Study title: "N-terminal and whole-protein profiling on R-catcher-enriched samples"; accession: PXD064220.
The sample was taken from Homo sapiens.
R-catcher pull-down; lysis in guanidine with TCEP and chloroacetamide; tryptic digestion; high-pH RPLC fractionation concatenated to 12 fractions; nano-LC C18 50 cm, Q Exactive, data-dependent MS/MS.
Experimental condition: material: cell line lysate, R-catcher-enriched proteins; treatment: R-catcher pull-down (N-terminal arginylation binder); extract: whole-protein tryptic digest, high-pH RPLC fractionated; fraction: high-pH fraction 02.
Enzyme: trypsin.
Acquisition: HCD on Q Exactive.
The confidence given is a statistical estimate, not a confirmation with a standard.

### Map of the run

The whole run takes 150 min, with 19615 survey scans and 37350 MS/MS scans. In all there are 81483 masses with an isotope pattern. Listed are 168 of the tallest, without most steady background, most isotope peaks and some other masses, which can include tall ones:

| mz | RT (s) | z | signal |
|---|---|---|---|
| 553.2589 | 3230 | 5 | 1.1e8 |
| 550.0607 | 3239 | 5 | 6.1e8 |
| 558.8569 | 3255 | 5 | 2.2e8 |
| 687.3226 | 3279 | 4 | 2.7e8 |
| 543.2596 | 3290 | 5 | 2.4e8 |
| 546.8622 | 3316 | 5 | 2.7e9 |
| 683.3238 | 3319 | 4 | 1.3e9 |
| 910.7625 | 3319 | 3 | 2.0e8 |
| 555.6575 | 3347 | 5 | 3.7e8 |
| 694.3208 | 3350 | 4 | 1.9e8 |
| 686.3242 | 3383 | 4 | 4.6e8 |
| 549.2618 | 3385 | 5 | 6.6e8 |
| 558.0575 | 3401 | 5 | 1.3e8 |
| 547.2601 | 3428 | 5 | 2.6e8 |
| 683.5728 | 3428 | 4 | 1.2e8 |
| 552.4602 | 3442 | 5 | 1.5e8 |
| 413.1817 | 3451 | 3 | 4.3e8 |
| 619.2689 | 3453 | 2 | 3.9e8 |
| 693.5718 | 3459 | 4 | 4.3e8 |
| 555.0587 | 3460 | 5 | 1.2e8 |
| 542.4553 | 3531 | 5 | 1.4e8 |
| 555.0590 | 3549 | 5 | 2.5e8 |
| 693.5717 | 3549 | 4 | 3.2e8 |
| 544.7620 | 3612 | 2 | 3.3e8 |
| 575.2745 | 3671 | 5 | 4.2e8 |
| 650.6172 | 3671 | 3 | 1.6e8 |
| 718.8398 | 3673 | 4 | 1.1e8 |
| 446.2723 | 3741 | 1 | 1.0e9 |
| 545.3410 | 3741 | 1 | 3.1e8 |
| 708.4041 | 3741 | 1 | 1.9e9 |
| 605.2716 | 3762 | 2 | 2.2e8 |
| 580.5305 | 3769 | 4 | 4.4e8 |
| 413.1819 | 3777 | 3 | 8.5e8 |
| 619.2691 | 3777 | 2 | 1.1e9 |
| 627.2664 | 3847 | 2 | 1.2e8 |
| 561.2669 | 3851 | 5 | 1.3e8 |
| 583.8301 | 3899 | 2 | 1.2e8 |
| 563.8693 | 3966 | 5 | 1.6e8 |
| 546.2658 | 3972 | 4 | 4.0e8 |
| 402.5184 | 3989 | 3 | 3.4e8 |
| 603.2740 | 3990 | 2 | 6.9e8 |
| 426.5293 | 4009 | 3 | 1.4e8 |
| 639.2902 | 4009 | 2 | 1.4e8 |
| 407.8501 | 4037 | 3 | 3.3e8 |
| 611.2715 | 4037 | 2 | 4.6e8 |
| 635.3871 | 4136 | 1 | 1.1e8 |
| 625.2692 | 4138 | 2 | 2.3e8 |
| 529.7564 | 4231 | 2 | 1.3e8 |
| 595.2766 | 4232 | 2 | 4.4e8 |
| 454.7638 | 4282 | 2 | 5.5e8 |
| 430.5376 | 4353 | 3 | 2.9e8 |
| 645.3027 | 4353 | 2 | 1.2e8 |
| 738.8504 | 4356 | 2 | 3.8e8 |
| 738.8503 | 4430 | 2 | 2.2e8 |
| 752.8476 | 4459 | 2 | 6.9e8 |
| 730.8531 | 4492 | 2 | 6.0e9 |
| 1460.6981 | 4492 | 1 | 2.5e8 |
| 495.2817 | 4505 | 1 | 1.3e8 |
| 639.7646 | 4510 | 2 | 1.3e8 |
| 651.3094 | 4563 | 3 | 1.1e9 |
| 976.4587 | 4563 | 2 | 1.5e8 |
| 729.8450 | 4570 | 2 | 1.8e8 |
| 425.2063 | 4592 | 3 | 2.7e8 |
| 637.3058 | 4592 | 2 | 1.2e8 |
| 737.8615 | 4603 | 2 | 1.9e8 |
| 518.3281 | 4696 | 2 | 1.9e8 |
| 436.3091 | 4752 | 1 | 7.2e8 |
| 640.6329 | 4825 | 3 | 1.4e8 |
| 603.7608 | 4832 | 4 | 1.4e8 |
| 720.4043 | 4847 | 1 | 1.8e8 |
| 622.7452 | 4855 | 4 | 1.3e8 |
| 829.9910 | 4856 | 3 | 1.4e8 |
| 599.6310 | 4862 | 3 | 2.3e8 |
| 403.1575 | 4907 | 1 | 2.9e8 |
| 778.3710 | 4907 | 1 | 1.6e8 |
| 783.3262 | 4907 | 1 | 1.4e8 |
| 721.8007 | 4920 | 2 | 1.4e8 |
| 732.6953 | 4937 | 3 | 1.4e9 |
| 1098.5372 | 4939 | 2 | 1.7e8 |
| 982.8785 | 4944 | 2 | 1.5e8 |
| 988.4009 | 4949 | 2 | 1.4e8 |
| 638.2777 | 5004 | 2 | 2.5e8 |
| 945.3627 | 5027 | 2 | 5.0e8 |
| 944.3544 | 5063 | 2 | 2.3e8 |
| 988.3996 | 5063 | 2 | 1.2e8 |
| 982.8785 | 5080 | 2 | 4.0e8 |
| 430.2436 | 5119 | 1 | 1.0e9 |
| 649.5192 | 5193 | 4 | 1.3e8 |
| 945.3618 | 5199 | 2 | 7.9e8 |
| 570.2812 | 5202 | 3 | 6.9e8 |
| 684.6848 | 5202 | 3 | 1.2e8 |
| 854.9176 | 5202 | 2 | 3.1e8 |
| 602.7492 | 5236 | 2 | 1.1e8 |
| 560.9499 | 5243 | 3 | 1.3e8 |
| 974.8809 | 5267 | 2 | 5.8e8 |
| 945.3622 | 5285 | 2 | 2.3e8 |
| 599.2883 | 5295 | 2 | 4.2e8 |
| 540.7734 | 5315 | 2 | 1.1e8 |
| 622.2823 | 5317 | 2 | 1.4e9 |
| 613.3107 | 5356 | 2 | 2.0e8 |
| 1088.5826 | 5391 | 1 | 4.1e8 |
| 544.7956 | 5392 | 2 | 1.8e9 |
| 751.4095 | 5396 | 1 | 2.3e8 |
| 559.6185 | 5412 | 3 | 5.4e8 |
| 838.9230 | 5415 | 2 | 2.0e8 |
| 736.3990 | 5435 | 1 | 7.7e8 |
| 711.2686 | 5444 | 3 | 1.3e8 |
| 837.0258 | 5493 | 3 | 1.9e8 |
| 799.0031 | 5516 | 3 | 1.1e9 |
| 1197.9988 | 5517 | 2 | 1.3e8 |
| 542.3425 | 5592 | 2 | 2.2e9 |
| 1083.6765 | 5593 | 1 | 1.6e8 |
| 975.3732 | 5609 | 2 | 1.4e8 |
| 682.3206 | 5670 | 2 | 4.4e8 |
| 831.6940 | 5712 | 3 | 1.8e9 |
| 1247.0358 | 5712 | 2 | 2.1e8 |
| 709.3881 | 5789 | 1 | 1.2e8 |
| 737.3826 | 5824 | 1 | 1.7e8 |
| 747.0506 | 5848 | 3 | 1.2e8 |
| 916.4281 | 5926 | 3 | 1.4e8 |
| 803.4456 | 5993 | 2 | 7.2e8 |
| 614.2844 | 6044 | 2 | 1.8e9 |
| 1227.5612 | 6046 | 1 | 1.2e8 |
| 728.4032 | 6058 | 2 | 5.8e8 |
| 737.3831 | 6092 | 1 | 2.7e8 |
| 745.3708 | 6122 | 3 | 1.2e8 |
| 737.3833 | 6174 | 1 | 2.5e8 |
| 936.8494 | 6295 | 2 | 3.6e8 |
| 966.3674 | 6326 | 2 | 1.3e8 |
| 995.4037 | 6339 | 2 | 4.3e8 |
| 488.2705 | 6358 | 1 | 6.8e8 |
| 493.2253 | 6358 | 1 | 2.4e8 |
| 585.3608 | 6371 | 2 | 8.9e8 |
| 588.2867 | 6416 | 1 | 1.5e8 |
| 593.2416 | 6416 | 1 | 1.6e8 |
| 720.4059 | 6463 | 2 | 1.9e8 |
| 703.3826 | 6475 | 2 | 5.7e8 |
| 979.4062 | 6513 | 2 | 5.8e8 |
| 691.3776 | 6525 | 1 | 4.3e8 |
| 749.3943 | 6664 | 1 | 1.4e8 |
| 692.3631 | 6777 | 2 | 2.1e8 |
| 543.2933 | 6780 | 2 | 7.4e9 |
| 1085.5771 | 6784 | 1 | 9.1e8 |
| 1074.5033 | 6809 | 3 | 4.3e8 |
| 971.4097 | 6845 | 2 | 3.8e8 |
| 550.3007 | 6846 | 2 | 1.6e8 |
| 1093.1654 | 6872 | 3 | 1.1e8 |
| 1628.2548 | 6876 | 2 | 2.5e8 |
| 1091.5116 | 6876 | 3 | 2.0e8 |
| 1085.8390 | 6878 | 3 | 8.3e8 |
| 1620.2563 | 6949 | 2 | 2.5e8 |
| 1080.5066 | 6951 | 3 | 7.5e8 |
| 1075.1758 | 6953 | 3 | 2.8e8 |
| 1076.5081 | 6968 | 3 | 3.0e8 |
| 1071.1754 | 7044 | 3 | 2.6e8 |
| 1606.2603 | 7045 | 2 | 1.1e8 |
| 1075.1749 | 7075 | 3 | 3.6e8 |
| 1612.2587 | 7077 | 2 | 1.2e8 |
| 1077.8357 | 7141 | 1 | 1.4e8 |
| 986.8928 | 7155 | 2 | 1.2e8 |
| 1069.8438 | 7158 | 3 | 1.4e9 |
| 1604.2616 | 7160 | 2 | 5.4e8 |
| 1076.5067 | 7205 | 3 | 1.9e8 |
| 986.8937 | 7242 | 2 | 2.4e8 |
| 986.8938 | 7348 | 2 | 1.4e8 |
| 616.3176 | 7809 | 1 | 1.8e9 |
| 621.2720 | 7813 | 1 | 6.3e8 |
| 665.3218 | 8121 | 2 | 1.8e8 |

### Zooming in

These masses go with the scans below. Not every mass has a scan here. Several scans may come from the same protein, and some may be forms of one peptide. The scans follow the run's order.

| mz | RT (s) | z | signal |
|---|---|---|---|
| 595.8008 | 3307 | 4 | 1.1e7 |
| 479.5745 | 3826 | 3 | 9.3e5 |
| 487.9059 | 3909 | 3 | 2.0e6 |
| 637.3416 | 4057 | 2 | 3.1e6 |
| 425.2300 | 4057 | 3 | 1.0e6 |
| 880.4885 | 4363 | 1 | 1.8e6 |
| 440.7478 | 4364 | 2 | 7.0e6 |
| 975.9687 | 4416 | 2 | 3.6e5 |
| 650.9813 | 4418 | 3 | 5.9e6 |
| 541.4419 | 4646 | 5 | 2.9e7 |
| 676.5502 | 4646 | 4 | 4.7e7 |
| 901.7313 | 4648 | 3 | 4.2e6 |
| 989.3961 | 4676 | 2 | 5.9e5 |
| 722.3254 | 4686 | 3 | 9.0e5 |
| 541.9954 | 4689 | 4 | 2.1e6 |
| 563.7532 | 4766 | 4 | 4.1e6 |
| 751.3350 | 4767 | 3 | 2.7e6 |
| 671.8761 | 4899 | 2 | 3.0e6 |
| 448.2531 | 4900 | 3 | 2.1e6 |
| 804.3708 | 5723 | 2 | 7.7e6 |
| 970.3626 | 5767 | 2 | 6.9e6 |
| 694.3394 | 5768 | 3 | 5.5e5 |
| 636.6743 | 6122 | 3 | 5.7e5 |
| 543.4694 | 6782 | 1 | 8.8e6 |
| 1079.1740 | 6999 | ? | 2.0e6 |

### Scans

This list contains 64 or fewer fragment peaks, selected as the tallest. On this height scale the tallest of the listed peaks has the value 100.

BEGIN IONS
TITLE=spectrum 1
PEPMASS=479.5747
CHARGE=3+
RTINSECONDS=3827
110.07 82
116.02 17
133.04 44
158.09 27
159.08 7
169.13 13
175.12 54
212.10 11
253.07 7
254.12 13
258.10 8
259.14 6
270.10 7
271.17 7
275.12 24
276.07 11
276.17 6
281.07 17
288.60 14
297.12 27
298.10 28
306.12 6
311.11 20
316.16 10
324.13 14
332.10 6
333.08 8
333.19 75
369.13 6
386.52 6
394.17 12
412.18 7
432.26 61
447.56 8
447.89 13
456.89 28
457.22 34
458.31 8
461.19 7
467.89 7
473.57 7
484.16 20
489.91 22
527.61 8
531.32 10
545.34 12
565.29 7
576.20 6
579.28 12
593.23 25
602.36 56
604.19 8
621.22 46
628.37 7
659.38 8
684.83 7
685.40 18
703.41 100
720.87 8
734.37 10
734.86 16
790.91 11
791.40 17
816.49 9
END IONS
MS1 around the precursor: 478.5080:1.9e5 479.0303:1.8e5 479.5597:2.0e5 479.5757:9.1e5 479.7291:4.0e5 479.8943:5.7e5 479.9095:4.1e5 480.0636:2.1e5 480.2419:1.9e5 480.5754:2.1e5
Top hit: C(+57.02)HADHITGSGLLR
Estimated probability: 99%
Labelled peaks: 110.07 -> H immonium, 133.04 -> a1, 158.09 -> y1-NH3, 159.08 -> internal TG, 175.12 -> y1, 270.10 -> a2, 271.17 -> y2-NH3, 298.10 -> b2, 311.11 -> b5 2+, 324.13 -> internal HAD, 369.13 -> b3, 458.31 -> y4, 461.19 -> internal HADH, 473.57 -> parent-H2O 3+, 484.16 -> b4, 545.34 -> y5, 593.23 -> a5, 602.36 -> y6, 621.22 -> b5, 685.40 -> y7-H2O, 703.41 -> y7, 816.49 -> y8

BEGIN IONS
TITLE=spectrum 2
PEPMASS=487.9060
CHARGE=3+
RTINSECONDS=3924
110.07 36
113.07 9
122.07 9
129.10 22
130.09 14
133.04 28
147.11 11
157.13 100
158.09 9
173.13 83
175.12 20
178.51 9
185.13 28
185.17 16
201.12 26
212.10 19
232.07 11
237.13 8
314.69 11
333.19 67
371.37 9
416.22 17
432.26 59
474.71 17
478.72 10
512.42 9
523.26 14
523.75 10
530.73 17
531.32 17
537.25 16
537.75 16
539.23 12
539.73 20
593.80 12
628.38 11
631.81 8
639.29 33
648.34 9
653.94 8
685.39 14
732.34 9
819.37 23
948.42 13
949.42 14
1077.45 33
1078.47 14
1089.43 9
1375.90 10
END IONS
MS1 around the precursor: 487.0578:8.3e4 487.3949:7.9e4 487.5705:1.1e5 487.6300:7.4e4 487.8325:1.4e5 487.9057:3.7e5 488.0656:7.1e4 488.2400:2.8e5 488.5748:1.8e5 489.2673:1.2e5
Top hit: ALSIEESC(+57.02)RPGDK
Estimated probability: 99%
Labelled peaks: 129.10 -> y1-H2O, 130.09 -> y1-NH3, 133.04 -> C(cam) immonium, 147.11 -> y1, 157.13 -> a2, 185.13 -> b2, 416.22 -> y4, 474.71 -> y8 2+, 523.75 -> b9 2+, 539.23 -> y9 2+, 639.29 -> y11 2+, 732.34 -> y6, 819.37 -> y7, 948.42 -> y8, 949.42 -> y8 iso1, 1077.45 -> y9, 1078.47 -> y9 iso1

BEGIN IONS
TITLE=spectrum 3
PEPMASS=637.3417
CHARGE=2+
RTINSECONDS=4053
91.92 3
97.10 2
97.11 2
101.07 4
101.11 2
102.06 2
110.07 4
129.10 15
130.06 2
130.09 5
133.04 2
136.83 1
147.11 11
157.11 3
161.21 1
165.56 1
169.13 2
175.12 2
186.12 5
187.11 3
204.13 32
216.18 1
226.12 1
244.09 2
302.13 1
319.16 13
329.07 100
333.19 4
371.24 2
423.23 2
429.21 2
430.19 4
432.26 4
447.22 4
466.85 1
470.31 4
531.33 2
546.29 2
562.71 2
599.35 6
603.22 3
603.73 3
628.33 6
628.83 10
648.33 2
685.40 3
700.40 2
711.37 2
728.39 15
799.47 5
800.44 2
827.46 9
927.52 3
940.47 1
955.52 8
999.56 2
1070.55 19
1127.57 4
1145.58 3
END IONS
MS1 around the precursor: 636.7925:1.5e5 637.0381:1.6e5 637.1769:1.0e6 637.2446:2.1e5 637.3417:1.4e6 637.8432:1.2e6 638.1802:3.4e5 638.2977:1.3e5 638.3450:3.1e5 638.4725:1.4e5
Top hit: RTIVEEVQDGK
Estimated probability: 99%
Labelled peaks: 101.07 -> Q immonium, 101.11 -> K immonium, 102.06 -> E immonium, 129.10 -> y1-H2O, 130.09 -> y1-NH3, 147.11 -> y1, 186.12 -> y2-H2O, 187.11 -> y2-NH3, 204.13 -> y2, 244.09 -> internal QD, 302.13 -> y3-NH3, 319.16 -> y3, 371.24 -> b3, 429.21 -> y4-H2O, 430.19 -> y4-NH3, 447.22 -> y4, 470.31 -> b4, 546.29 -> y5, 599.35 -> b5, 628.83 -> parent-NH3 2+, 700.40 -> a6, 711.37 -> b6-NH3, 728.39 -> b6, 799.47 -> a7, 827.46 -> b7, 927.52 -> a8, 955.52 -> b8, 1070.55 -> b9, 1127.57 -> b10

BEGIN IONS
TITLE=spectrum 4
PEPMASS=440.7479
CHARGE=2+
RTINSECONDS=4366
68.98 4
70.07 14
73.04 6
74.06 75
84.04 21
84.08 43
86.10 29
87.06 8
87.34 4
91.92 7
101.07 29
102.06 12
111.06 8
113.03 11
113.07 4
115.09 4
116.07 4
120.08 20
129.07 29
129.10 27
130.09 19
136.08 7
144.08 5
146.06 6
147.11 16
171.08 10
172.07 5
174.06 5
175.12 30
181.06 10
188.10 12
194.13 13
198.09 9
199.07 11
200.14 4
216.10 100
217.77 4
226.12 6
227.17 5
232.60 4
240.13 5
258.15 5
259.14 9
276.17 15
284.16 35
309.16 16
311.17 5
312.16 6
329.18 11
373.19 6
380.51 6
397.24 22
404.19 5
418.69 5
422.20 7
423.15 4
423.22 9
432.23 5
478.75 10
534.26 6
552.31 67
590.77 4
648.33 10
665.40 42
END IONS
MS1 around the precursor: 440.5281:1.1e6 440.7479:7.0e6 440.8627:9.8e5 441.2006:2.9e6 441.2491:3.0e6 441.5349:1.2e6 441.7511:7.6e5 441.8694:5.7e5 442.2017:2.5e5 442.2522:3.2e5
Top hit: TNIYKNK
Estimated probability: 95%
Labelled peaks: 74.06 -> a1, 84.08 -> K-NH3 immonium, 86.10 -> L/I immonium, 87.06 -> N immonium, 129.10 -> y1-H2O, 130.09 -> y1-NH3, 136.08 -> Y immonium, 147.11 -> y1, 188.10 -> a2, 198.09 -> b2-H2O, 199.07 -> b2-NH3, 216.10 -> b2, 311.17 -> b3-H2O, 312.16 -> b3-NH3, 329.18 -> b3, 432.23 -> parent-NH3 2+, 552.31 -> y4, 665.40 -> y5

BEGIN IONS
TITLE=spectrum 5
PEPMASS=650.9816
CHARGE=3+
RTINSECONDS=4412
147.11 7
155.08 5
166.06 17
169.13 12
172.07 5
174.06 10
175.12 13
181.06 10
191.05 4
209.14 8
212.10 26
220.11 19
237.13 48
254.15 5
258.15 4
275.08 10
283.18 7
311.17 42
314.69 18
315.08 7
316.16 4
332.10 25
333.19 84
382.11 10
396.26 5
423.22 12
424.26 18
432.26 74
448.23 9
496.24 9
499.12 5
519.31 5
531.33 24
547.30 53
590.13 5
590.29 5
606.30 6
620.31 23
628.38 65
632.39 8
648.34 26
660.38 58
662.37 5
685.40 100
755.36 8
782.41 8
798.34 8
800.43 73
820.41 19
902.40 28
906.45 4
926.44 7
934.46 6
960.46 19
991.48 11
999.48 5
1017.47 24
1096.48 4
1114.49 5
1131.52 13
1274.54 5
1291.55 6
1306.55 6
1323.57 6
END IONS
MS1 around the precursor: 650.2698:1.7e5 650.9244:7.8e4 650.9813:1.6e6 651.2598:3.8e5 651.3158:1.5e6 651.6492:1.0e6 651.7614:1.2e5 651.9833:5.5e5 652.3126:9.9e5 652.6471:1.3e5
Top hit: VHPNVIC(+57.02)DGC(+57.02)NGPVVGTR
Estimated probability: 99%
Labelled peaks: 155.08 -> internal GP, 172.07 -> internal NG, 175.12 -> y1, 209.14 -> a2, 212.10 -> internal PN, 237.13 -> b2, 254.15 -> internal GPV, 258.15 -> internal VGT, 275.08 -> internal C(+57.02)N, 311.17 -> internal PNV, 314.69 -> y6 2+, 316.16 -> y3-NH3, 332.10 -> internal GC(+57.02)N, 333.19 -> y3, 424.26 -> internal PNVI, 432.26 -> y4, 448.23 -> b4, 519.31 -> a5, 531.33 -> y5, 547.30 -> b5, 628.38 -> y6, 632.39 -> a6, 660.38 -> b6, 685.40 -> y7, 782.41 -> y8-NH3, 820.41 -> b7, 1114.49 -> y11-NH3, 1131.52 -> y11, 1274.54 -> y12-NH3, 1291.55 -> y12, 1323.57 -> b12

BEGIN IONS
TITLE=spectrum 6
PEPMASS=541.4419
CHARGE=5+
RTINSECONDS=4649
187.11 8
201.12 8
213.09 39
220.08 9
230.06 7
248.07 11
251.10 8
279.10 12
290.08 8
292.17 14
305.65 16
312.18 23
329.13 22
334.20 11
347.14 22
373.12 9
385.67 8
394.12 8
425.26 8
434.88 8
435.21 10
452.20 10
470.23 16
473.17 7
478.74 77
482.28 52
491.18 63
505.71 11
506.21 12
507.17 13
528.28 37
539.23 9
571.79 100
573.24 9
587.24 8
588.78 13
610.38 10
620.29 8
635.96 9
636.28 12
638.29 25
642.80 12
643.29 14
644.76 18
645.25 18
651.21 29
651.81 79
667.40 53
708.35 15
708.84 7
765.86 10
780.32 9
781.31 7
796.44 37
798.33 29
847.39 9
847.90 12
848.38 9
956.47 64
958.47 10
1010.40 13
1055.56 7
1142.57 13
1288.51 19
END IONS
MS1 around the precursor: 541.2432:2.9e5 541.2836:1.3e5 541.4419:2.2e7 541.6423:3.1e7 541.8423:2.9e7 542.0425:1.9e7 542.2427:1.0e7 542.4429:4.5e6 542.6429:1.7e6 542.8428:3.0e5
Top hit: YKC(+57.02)SVC(+57.02)PDYDLC(+57.02)SVC(+57.02)EGKGLHR
Estimated probability: 99%
Labelled peaks: 187.11 -> internal SV, 213.09 -> internal PD, 220.08 -> internal C(+57.02)S-CO, 230.06 -> internal C(+57.02)S-H2O, 248.07 -> internal C(+57.02)S, 251.10 -> internal DY-CO, 279.10 -> internal DY, 290.08 -> internal C(+57.02)E, 292.17 -> b2, 312.18 -> y2, 329.13 -> internal C(+57.02)SV-H2O, 334.20 -> y6 2+, 347.14 -> internal C(+57.02)SV, 373.12 -> internal C(+57.02)PD, 394.12 -> internal DYD, 425.26 -> y3, 434.88 -> y11 3+, 435.21 -> y11 3+ iso1, 452.20 -> b3, 470.23 -> y8-NH3 2+, 478.74 -> y8 2+, 482.28 -> y4, 491.18 -> internal PDYD, 505.71 -> b8 2+, 506.21 -> b8 2+ iso1, 507.17 -> internal C(+57.02)SVC(+57.02), 528.28 -> y9 2+, 539.23 -> b4, 571.79 -> y10 2+, 587.24 -> b9 2+, 610.38 -> y5, 620.29 -> b5-H2O, 635.96 -> y16 3+, 636.28 -> y16 3+ iso1, 638.29 -> b5, 642.80 -> y11-H2O 2+, 643.29 -> y11-NH3 2+, 644.76 -> b10 2+, 645.25 -> b10 2+ iso1, 651.81 -> y11 2+, 667.40 -> y6, 708.35 -> y12 2+, 708.84 -> y12 2+ iso1, 765.86 -> y13 2+, 780.32 -> b6-H2O, 781.31 -> b12 2+, 796.44 -> y7, 798.33 -> b6, 847.39 -> y14 2+, 847.90 -> y14 2+ iso1, 956.47 -> y8, 1010.40 -> b8, 1142.57 -> y10, 1288.51 -> b10

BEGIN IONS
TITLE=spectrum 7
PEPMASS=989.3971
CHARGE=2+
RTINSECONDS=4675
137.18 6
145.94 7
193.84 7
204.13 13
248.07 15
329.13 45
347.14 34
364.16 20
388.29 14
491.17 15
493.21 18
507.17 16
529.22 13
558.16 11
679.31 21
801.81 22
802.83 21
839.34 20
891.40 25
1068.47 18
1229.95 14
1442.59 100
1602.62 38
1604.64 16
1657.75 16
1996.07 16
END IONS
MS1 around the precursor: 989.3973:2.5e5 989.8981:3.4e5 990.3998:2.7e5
Top hit: unassigned

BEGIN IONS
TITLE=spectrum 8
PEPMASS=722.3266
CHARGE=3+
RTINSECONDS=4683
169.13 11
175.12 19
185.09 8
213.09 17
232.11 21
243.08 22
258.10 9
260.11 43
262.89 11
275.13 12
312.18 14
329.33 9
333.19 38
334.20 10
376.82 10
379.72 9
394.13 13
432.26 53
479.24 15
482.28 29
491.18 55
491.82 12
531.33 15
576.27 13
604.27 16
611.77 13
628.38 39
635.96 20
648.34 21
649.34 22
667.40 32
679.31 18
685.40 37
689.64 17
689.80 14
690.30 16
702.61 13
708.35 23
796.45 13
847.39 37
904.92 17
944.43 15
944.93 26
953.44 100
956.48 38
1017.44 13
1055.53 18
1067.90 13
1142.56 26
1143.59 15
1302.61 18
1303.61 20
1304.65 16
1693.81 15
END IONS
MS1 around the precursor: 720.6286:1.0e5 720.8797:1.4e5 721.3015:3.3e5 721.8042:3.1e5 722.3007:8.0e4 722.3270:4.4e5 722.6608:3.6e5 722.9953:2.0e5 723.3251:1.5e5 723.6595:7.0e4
Against scan 6, the neutral mass is about 538.22 Da lighter. Recurring here: that scan's y6, y6 2+, y7, y8, y10, y12 2+, y14 2+ and y16 3+. Shifted by that mass: that scan's b6 to 260.11 (b2 here).
Top hit: VC(+57.02)PDYDLC(+57.02)SVC(+57.02)EGKGLHR
Estimated probability: 99%
Labelled peaks: 175.12 -> y1, 185.09 -> internal PD-CO, 213.09 -> internal PD, 232.11 -> a2, 260.11 -> b2, 312.18 -> y2, 334.20 -> y6 2+, 394.13 -> internal DYD, 482.28 -> y4, 491.18 -> internal PDYD, 604.27 -> internal PDYDL, 635.96 -> y16 3+, 667.40 -> y6, 708.35 -> y12 2+, 796.45 -> y7, 847.39 -> y14 2+, 904.92 -> y15 2+, 944.43 -> y16-H2O 2+, 944.93 -> y16-NH3 2+, 953.44 -> y16 2+, 956.48 -> y8, 1055.53 -> y9, 1142.56 -> y10, 1143.59 -> y10 iso1, 1302.61 -> y11, 1303.61 -> y11 iso1, 1693.81 -> y14

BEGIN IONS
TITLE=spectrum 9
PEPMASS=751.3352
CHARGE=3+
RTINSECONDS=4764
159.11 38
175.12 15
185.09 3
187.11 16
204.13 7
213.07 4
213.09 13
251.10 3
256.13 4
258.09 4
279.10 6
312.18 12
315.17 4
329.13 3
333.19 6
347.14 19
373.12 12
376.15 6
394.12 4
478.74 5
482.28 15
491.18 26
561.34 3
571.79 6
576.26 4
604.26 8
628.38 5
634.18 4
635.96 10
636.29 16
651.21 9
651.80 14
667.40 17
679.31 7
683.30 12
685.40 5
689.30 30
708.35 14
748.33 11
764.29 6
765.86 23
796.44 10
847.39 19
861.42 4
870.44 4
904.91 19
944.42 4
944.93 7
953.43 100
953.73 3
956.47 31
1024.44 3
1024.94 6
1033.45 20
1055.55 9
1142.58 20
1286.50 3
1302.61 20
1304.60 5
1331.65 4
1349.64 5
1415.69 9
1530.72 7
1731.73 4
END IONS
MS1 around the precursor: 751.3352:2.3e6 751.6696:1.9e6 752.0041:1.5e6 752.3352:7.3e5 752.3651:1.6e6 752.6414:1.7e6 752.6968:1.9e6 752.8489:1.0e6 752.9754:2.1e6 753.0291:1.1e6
Relative to scan 8, this peptide measures about 87.03 Da heavier. Recurring here: scan 8's y9, y10, y11, y12 2+, y14 2+, y15 2+, y16 2+ and y16 3+. Shifted by that mass: scan 8's b2 to 347.14 (b3 here).
Top hit: SVC(+57.02)PDYDLC(+57.02)SVC(+57.02)EGKGLHR
Estimated probability: 99%
Labelled peaks: 159.11 -> a2, 175.12 -> y1, 185.09 -> internal PD-CO, 187.11 -> b2, 213.09 -> internal PD, 251.10 -> internal DY-CO, 258.09 -> internal C(+57.02)P, 279.10 -> internal DY, 312.18 -> y2, 315.17 -> internal EGK, 329.13 -> b3-H2O, 347.14 -> b3, 373.12 -> internal C(+57.02)PD, 376.15 -> internal PDY, 394.12 -> internal DYD, 478.74 -> y8 2+, 482.28 -> y4, 491.18 -> internal PDYD, 571.79 -> y10 2+, 604.26 -> internal PDYDL, 635.96 -> y16 3+, 636.29 -> y16 3+ iso1, 651.80 -> y11 2+, 667.40 -> y6, 689.30 -> y17 3+, 708.35 -> y12 2+, 764.29 -> internal PDYDLC(+57.02), 765.86 -> y13 2+, 796.44 -> y7, 847.39 -> y14 2+, 904.91 -> y15 2+, 944.42 -> y16-H2O 2+, 944.93 -> y16-NH3 2+, 953.43 -> y16 2+, 956.47 -> y8, 1024.44 -> y17-H2O 2+, 1024.94 -> y17-NH3 2+, 1033.45 -> y17 2+, 1055.55 -> y9, 1142.58 -> y10, 1302.61 -> y11, 1415.69 -> y12, 1530.72 -> y13

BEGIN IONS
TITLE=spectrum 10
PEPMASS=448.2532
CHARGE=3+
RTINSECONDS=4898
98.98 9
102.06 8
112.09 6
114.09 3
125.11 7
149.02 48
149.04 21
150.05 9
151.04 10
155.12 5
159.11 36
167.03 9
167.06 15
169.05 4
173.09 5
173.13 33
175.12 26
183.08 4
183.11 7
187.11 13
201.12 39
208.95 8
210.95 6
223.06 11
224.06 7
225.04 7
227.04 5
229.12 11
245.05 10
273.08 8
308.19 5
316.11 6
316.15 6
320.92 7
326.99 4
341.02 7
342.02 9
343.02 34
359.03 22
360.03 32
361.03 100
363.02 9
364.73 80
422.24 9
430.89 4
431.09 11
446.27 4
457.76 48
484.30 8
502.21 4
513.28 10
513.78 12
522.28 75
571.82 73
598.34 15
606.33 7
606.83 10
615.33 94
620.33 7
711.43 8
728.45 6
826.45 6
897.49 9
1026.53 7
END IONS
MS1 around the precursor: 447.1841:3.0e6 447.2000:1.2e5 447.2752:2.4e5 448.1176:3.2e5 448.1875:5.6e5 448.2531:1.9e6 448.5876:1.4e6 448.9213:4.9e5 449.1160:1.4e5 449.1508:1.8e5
Top hit: LSVEADINGLRR
Estimated probability: 99%
Labelled peaks: 102.06 -> E immonium, 112.09 -> R-NH3 immonium, 159.11 -> internal SV-CO, 173.13 -> a2, 175.12 -> y1, 183.11 -> b2-H2O, 187.11 -> internal SV, 201.12 -> b2, 229.12 -> internal VE, 308.19 -> y5 2+, 316.11 -> internal EAD, 316.15 -> internal SVE, 364.73 -> y6 2+, 422.24 -> y7 2+, 457.76 -> y8 2+, 484.30 -> y4-NH3, 513.28 -> y9-H2O 2+, 513.78 -> y9-H2O 2+ iso1, 522.28 -> y9 2+, 571.82 -> y10 2+, 598.34 -> y5-NH3, 606.33 -> y11-H2O 2+, 606.83 -> y11-H2O 2+ iso1, 615.33 -> y11 2+, 711.43 -> y6-NH3, 728.45 -> y6, 826.45 -> y7-NH3, 897.49 -> y8-NH3, 1026.53 -> y9-NH3

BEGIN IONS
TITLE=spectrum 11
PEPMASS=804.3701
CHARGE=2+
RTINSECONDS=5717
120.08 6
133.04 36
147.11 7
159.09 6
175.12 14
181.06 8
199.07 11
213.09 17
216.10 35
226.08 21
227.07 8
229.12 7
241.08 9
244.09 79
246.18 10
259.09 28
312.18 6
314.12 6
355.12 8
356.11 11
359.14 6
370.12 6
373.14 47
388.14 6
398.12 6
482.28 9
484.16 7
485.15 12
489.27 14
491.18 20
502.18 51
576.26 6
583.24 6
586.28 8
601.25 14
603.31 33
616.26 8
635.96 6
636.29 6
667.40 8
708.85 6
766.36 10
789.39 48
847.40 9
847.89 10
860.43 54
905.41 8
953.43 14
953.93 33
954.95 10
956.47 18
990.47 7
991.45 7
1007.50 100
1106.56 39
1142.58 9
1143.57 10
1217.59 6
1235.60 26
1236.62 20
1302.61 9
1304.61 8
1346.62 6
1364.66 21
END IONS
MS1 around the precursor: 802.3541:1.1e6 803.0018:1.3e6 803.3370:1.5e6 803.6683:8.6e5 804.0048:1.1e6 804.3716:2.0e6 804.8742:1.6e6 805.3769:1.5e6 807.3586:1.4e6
Top hit: NEEEVFAWNNEVK
Estimated probability: 99%
Labelled peaks: 120.08 -> F immonium, 147.11 -> y1, 159.09 -> W immonium, 216.10 -> a2, 226.08 -> b2-H2O, 227.07 -> b2-NH3, 229.12 -> internal EV, 241.08 -> internal EE-H2O, 244.09 -> b2, 246.18 -> y2, 259.09 -> internal EE, 355.12 -> b3-H2O, 356.11 -> b3-NH3, 370.12 -> internal EEE-H2O, 373.14 -> b3, 388.14 -> internal EEE, 484.16 -> b4-H2O, 485.15 -> b4-NH3, 489.27 -> y4, 502.18 -> b4, 583.24 -> b5-H2O, 586.28 -> y5-NH3, 601.25 -> b5, 603.31 -> y5, 789.39 -> y6, 860.43 -> y7, 990.47 -> y8-NH3, 1007.50 -> y8, 1106.56 -> y9, 1217.59 -> y10-H2O, 1235.60 -> y10, 1236.62 -> y10 iso1, 1364.66 -> y11

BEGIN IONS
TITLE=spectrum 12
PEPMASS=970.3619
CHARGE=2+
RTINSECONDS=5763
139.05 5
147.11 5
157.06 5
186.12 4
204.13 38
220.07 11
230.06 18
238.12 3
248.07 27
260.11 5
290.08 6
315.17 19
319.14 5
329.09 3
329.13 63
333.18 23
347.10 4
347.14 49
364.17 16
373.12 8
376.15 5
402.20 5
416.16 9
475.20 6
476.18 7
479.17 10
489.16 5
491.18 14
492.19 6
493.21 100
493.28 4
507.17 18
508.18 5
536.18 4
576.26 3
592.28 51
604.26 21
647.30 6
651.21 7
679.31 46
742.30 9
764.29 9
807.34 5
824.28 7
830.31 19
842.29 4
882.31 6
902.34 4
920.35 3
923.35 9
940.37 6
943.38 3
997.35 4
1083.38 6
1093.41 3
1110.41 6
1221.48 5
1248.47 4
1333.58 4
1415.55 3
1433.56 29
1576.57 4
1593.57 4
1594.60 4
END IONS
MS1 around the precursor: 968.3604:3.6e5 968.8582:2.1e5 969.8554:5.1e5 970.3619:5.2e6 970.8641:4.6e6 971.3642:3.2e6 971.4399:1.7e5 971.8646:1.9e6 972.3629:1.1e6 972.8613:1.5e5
Top hit: C(+57.02)SVC(+57.02)PDYDLC(+47.98)SVC(+57.02)EGK
Estimated probability: 90%
Labelled peaks: 147.11 -> y1, 186.12 -> y2-H2O, 204.13 -> y2, 220.07 -> a2, 230.06 -> b2-H2O, 248.07 -> b2, 260.11 -> internal VC(+57.02), 290.08 -> internal C(+57.02)E, 315.17 -> y3-H2O, 319.14 -> a3, 329.09 -> internal C(+57.02)EG-H2O, 329.13 -> b3-H2O, 333.18 -> y3, 347.10 -> internal C(+57.02)EG, 347.14 -> b3, 373.12 -> internal C(+57.02)PD, 376.15 -> internal PDY, 475.20 -> y4-H2O, 476.18 -> y4-NH3, 479.17 -> a4, 489.16 -> b4-H2O, 491.18 -> internal PDYD, 492.19 -> internal PDYD iso1, 493.21 -> y4, 507.17 -> b4, 508.18 -> b4 iso1, 536.18 -> internal C(+57.02)PDY, 592.28 -> y5, 604.26 -> internal PDYDL, 679.31 -> y6, 830.31 -> y7, 882.31 -> b7, 943.38 -> y8, 1110.41 -> b9, 1221.48 -> y10, 1415.55 -> y12-H2O, 1433.56 -> y12, 1576.57 -> y13-NH3, 1593.57 -> y13, 1594.60 -> y13 iso1

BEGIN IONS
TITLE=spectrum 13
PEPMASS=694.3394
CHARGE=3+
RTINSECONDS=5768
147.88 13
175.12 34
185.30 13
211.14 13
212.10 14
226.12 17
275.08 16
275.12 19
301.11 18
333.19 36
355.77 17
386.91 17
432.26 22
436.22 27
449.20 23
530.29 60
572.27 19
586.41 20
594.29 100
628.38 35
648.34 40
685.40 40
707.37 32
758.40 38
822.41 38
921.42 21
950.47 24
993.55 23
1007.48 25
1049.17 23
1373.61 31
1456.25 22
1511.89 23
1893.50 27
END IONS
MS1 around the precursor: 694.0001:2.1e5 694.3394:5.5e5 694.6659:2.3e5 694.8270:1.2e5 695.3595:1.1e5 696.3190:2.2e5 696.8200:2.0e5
Top hit: LPGAIC(+57.02)SLTC(+57.02)GGADIGTAM(+15.99)AK with an M+1 precursor
Estimated probability: 90%
Labelled peaks: 211.14 -> b2, 226.12 -> internal PGA, 275.08 -> internal C(+57.02)GG, 301.11 -> internal GGAD, 436.22 -> y4, 530.29 -> y6-CH4SO, 594.29 -> y6, 707.37 -> y7, 758.40 -> y8-CH4SO, 822.41 -> y8, 950.47 -> y10, 1007.48 -> y11, 1373.61 -> b14

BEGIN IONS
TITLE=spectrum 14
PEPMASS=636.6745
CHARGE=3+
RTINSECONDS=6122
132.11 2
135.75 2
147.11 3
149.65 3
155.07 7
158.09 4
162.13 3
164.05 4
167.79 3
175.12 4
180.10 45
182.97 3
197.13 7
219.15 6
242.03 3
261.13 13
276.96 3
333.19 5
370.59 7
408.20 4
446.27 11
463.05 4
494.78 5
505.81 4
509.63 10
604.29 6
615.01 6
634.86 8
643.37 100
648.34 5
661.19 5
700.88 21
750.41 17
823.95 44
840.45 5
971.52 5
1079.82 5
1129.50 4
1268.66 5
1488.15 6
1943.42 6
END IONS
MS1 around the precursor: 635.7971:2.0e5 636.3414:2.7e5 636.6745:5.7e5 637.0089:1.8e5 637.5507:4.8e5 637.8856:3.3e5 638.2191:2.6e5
Top hit: IM(+15.99)FVDPSLTVRADITGR with an M+1 precursor
Estimated probability: 99%
Labelled peaks: 158.09 -> y1-NH3, 175.12 -> y1, 197.13 -> b2-CH4SO, 261.13 -> b2, 333.19 -> y3, 408.20 -> b3, 446.27 -> y4, 494.78 -> y9 2+, 604.29 -> b5-H2O, 615.01 -> parent-CH4SO 3+, 634.86 -> y12-NH3 2+, 643.37 -> y12 2+, 700.88 -> y13 2+, 750.41 -> y14 2+, 823.95 -> y15 2+, 971.52 -> y9-NH3

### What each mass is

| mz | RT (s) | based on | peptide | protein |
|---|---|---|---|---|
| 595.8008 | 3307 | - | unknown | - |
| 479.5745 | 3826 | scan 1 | C(+57.02)HADHITGSGLLR | ETHE1 |
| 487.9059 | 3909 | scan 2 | ALSIEESC(+57.02)RPGDK | SDHA |
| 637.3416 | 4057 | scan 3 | RTIVEEVQDGK | KRT17 (or a close relative), a contaminant |
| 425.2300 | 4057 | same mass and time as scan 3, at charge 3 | RTIVEEVQDGK | KRT17 (or a close relative), a contaminant |
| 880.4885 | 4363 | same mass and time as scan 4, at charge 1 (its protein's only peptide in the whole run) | TNIYKNK | SLC26A3 (rests on one peptide) |
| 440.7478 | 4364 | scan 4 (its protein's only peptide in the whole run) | TNIYKNK | SLC26A3 (rests on one peptide) |
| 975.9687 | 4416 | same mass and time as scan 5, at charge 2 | VHPNVIC(+57.02)DGC(+57.02)NGPVVGTR | SQSTM1 |
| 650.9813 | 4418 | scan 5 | VHPNVIC(+57.02)DGC(+57.02)NGPVVGTR | SQSTM1 |
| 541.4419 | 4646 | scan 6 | YKC(+57.02)SVC(+57.02)PDYDLC(+57.02)SVC(+57.02)EGKGLHR | SQSTM1 |
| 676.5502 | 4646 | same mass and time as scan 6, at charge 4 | YKC(+57.02)SVC(+57.02)PDYDLC(+57.02)SVC(+57.02)EGKGLHR | SQSTM1 |
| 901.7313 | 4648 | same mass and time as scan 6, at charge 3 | YKC(+57.02)SVC(+57.02)PDYDLC(+57.02)SVC(+57.02)EGKGLHR | SQSTM1 |
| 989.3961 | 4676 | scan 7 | unknown | - |
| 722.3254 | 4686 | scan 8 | VC(+57.02)PDYDLC(+57.02)SVC(+57.02)EGKGLHR | SQSTM1 |
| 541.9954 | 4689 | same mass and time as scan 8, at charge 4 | VC(+57.02)PDYDLC(+57.02)SVC(+57.02)EGKGLHR | SQSTM1 |
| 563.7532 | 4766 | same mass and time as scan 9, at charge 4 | SVC(+57.02)PDYDLC(+57.02)SVC(+57.02)EGKGLHR | SQSTM1 |
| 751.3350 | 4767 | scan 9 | SVC(+57.02)PDYDLC(+57.02)SVC(+57.02)EGKGLHR | SQSTM1 |
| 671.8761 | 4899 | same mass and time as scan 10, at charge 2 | LSVEADINGLRR | KRT17 (or a close relative), a contaminant |
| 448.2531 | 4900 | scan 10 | LSVEADINGLRR | KRT17 (or a close relative), a contaminant |
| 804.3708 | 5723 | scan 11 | NEEEVFAWNNEVK | ALDH7A1 |
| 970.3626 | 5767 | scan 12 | C(+57.02)SVC(+57.02)PDYDLC(+47.98)SVC(+57.02)EGK | SQSTM1 |
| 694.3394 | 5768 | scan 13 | LPGAIC(+57.02)SLTC(+57.02)GGADIGTAM(+15.99)AK with an M+1 precursor | ALDH7A1 |
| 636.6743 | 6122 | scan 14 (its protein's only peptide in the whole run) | IM(+15.99)FVDPSLTVRADITGR with an M+1 precursor | AGR2 (rests on one peptide) |
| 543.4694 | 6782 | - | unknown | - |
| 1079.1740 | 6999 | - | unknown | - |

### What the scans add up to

- Scans 3 and 10: 2 peptides of Keratin, type I cytoskeletal 17 (KRT17, Q04695), a common contaminant. These scans cover residues 181-192 and 409-419 of its 432 residues.
- Scans 5, 6, 8, 9 and 12: 5 peptides of Sequestosome-1 (SQSTM1, Q13501). These scans cover residues 122-161 of its 440 residues.
- Scans 11 and 13: 2 peptides of Alpha-aminoadipic semialdehyde dehydrogenase (ALDH7A1, P49419). These scans cover residues 243-263 and 440-452 of its 539 residues.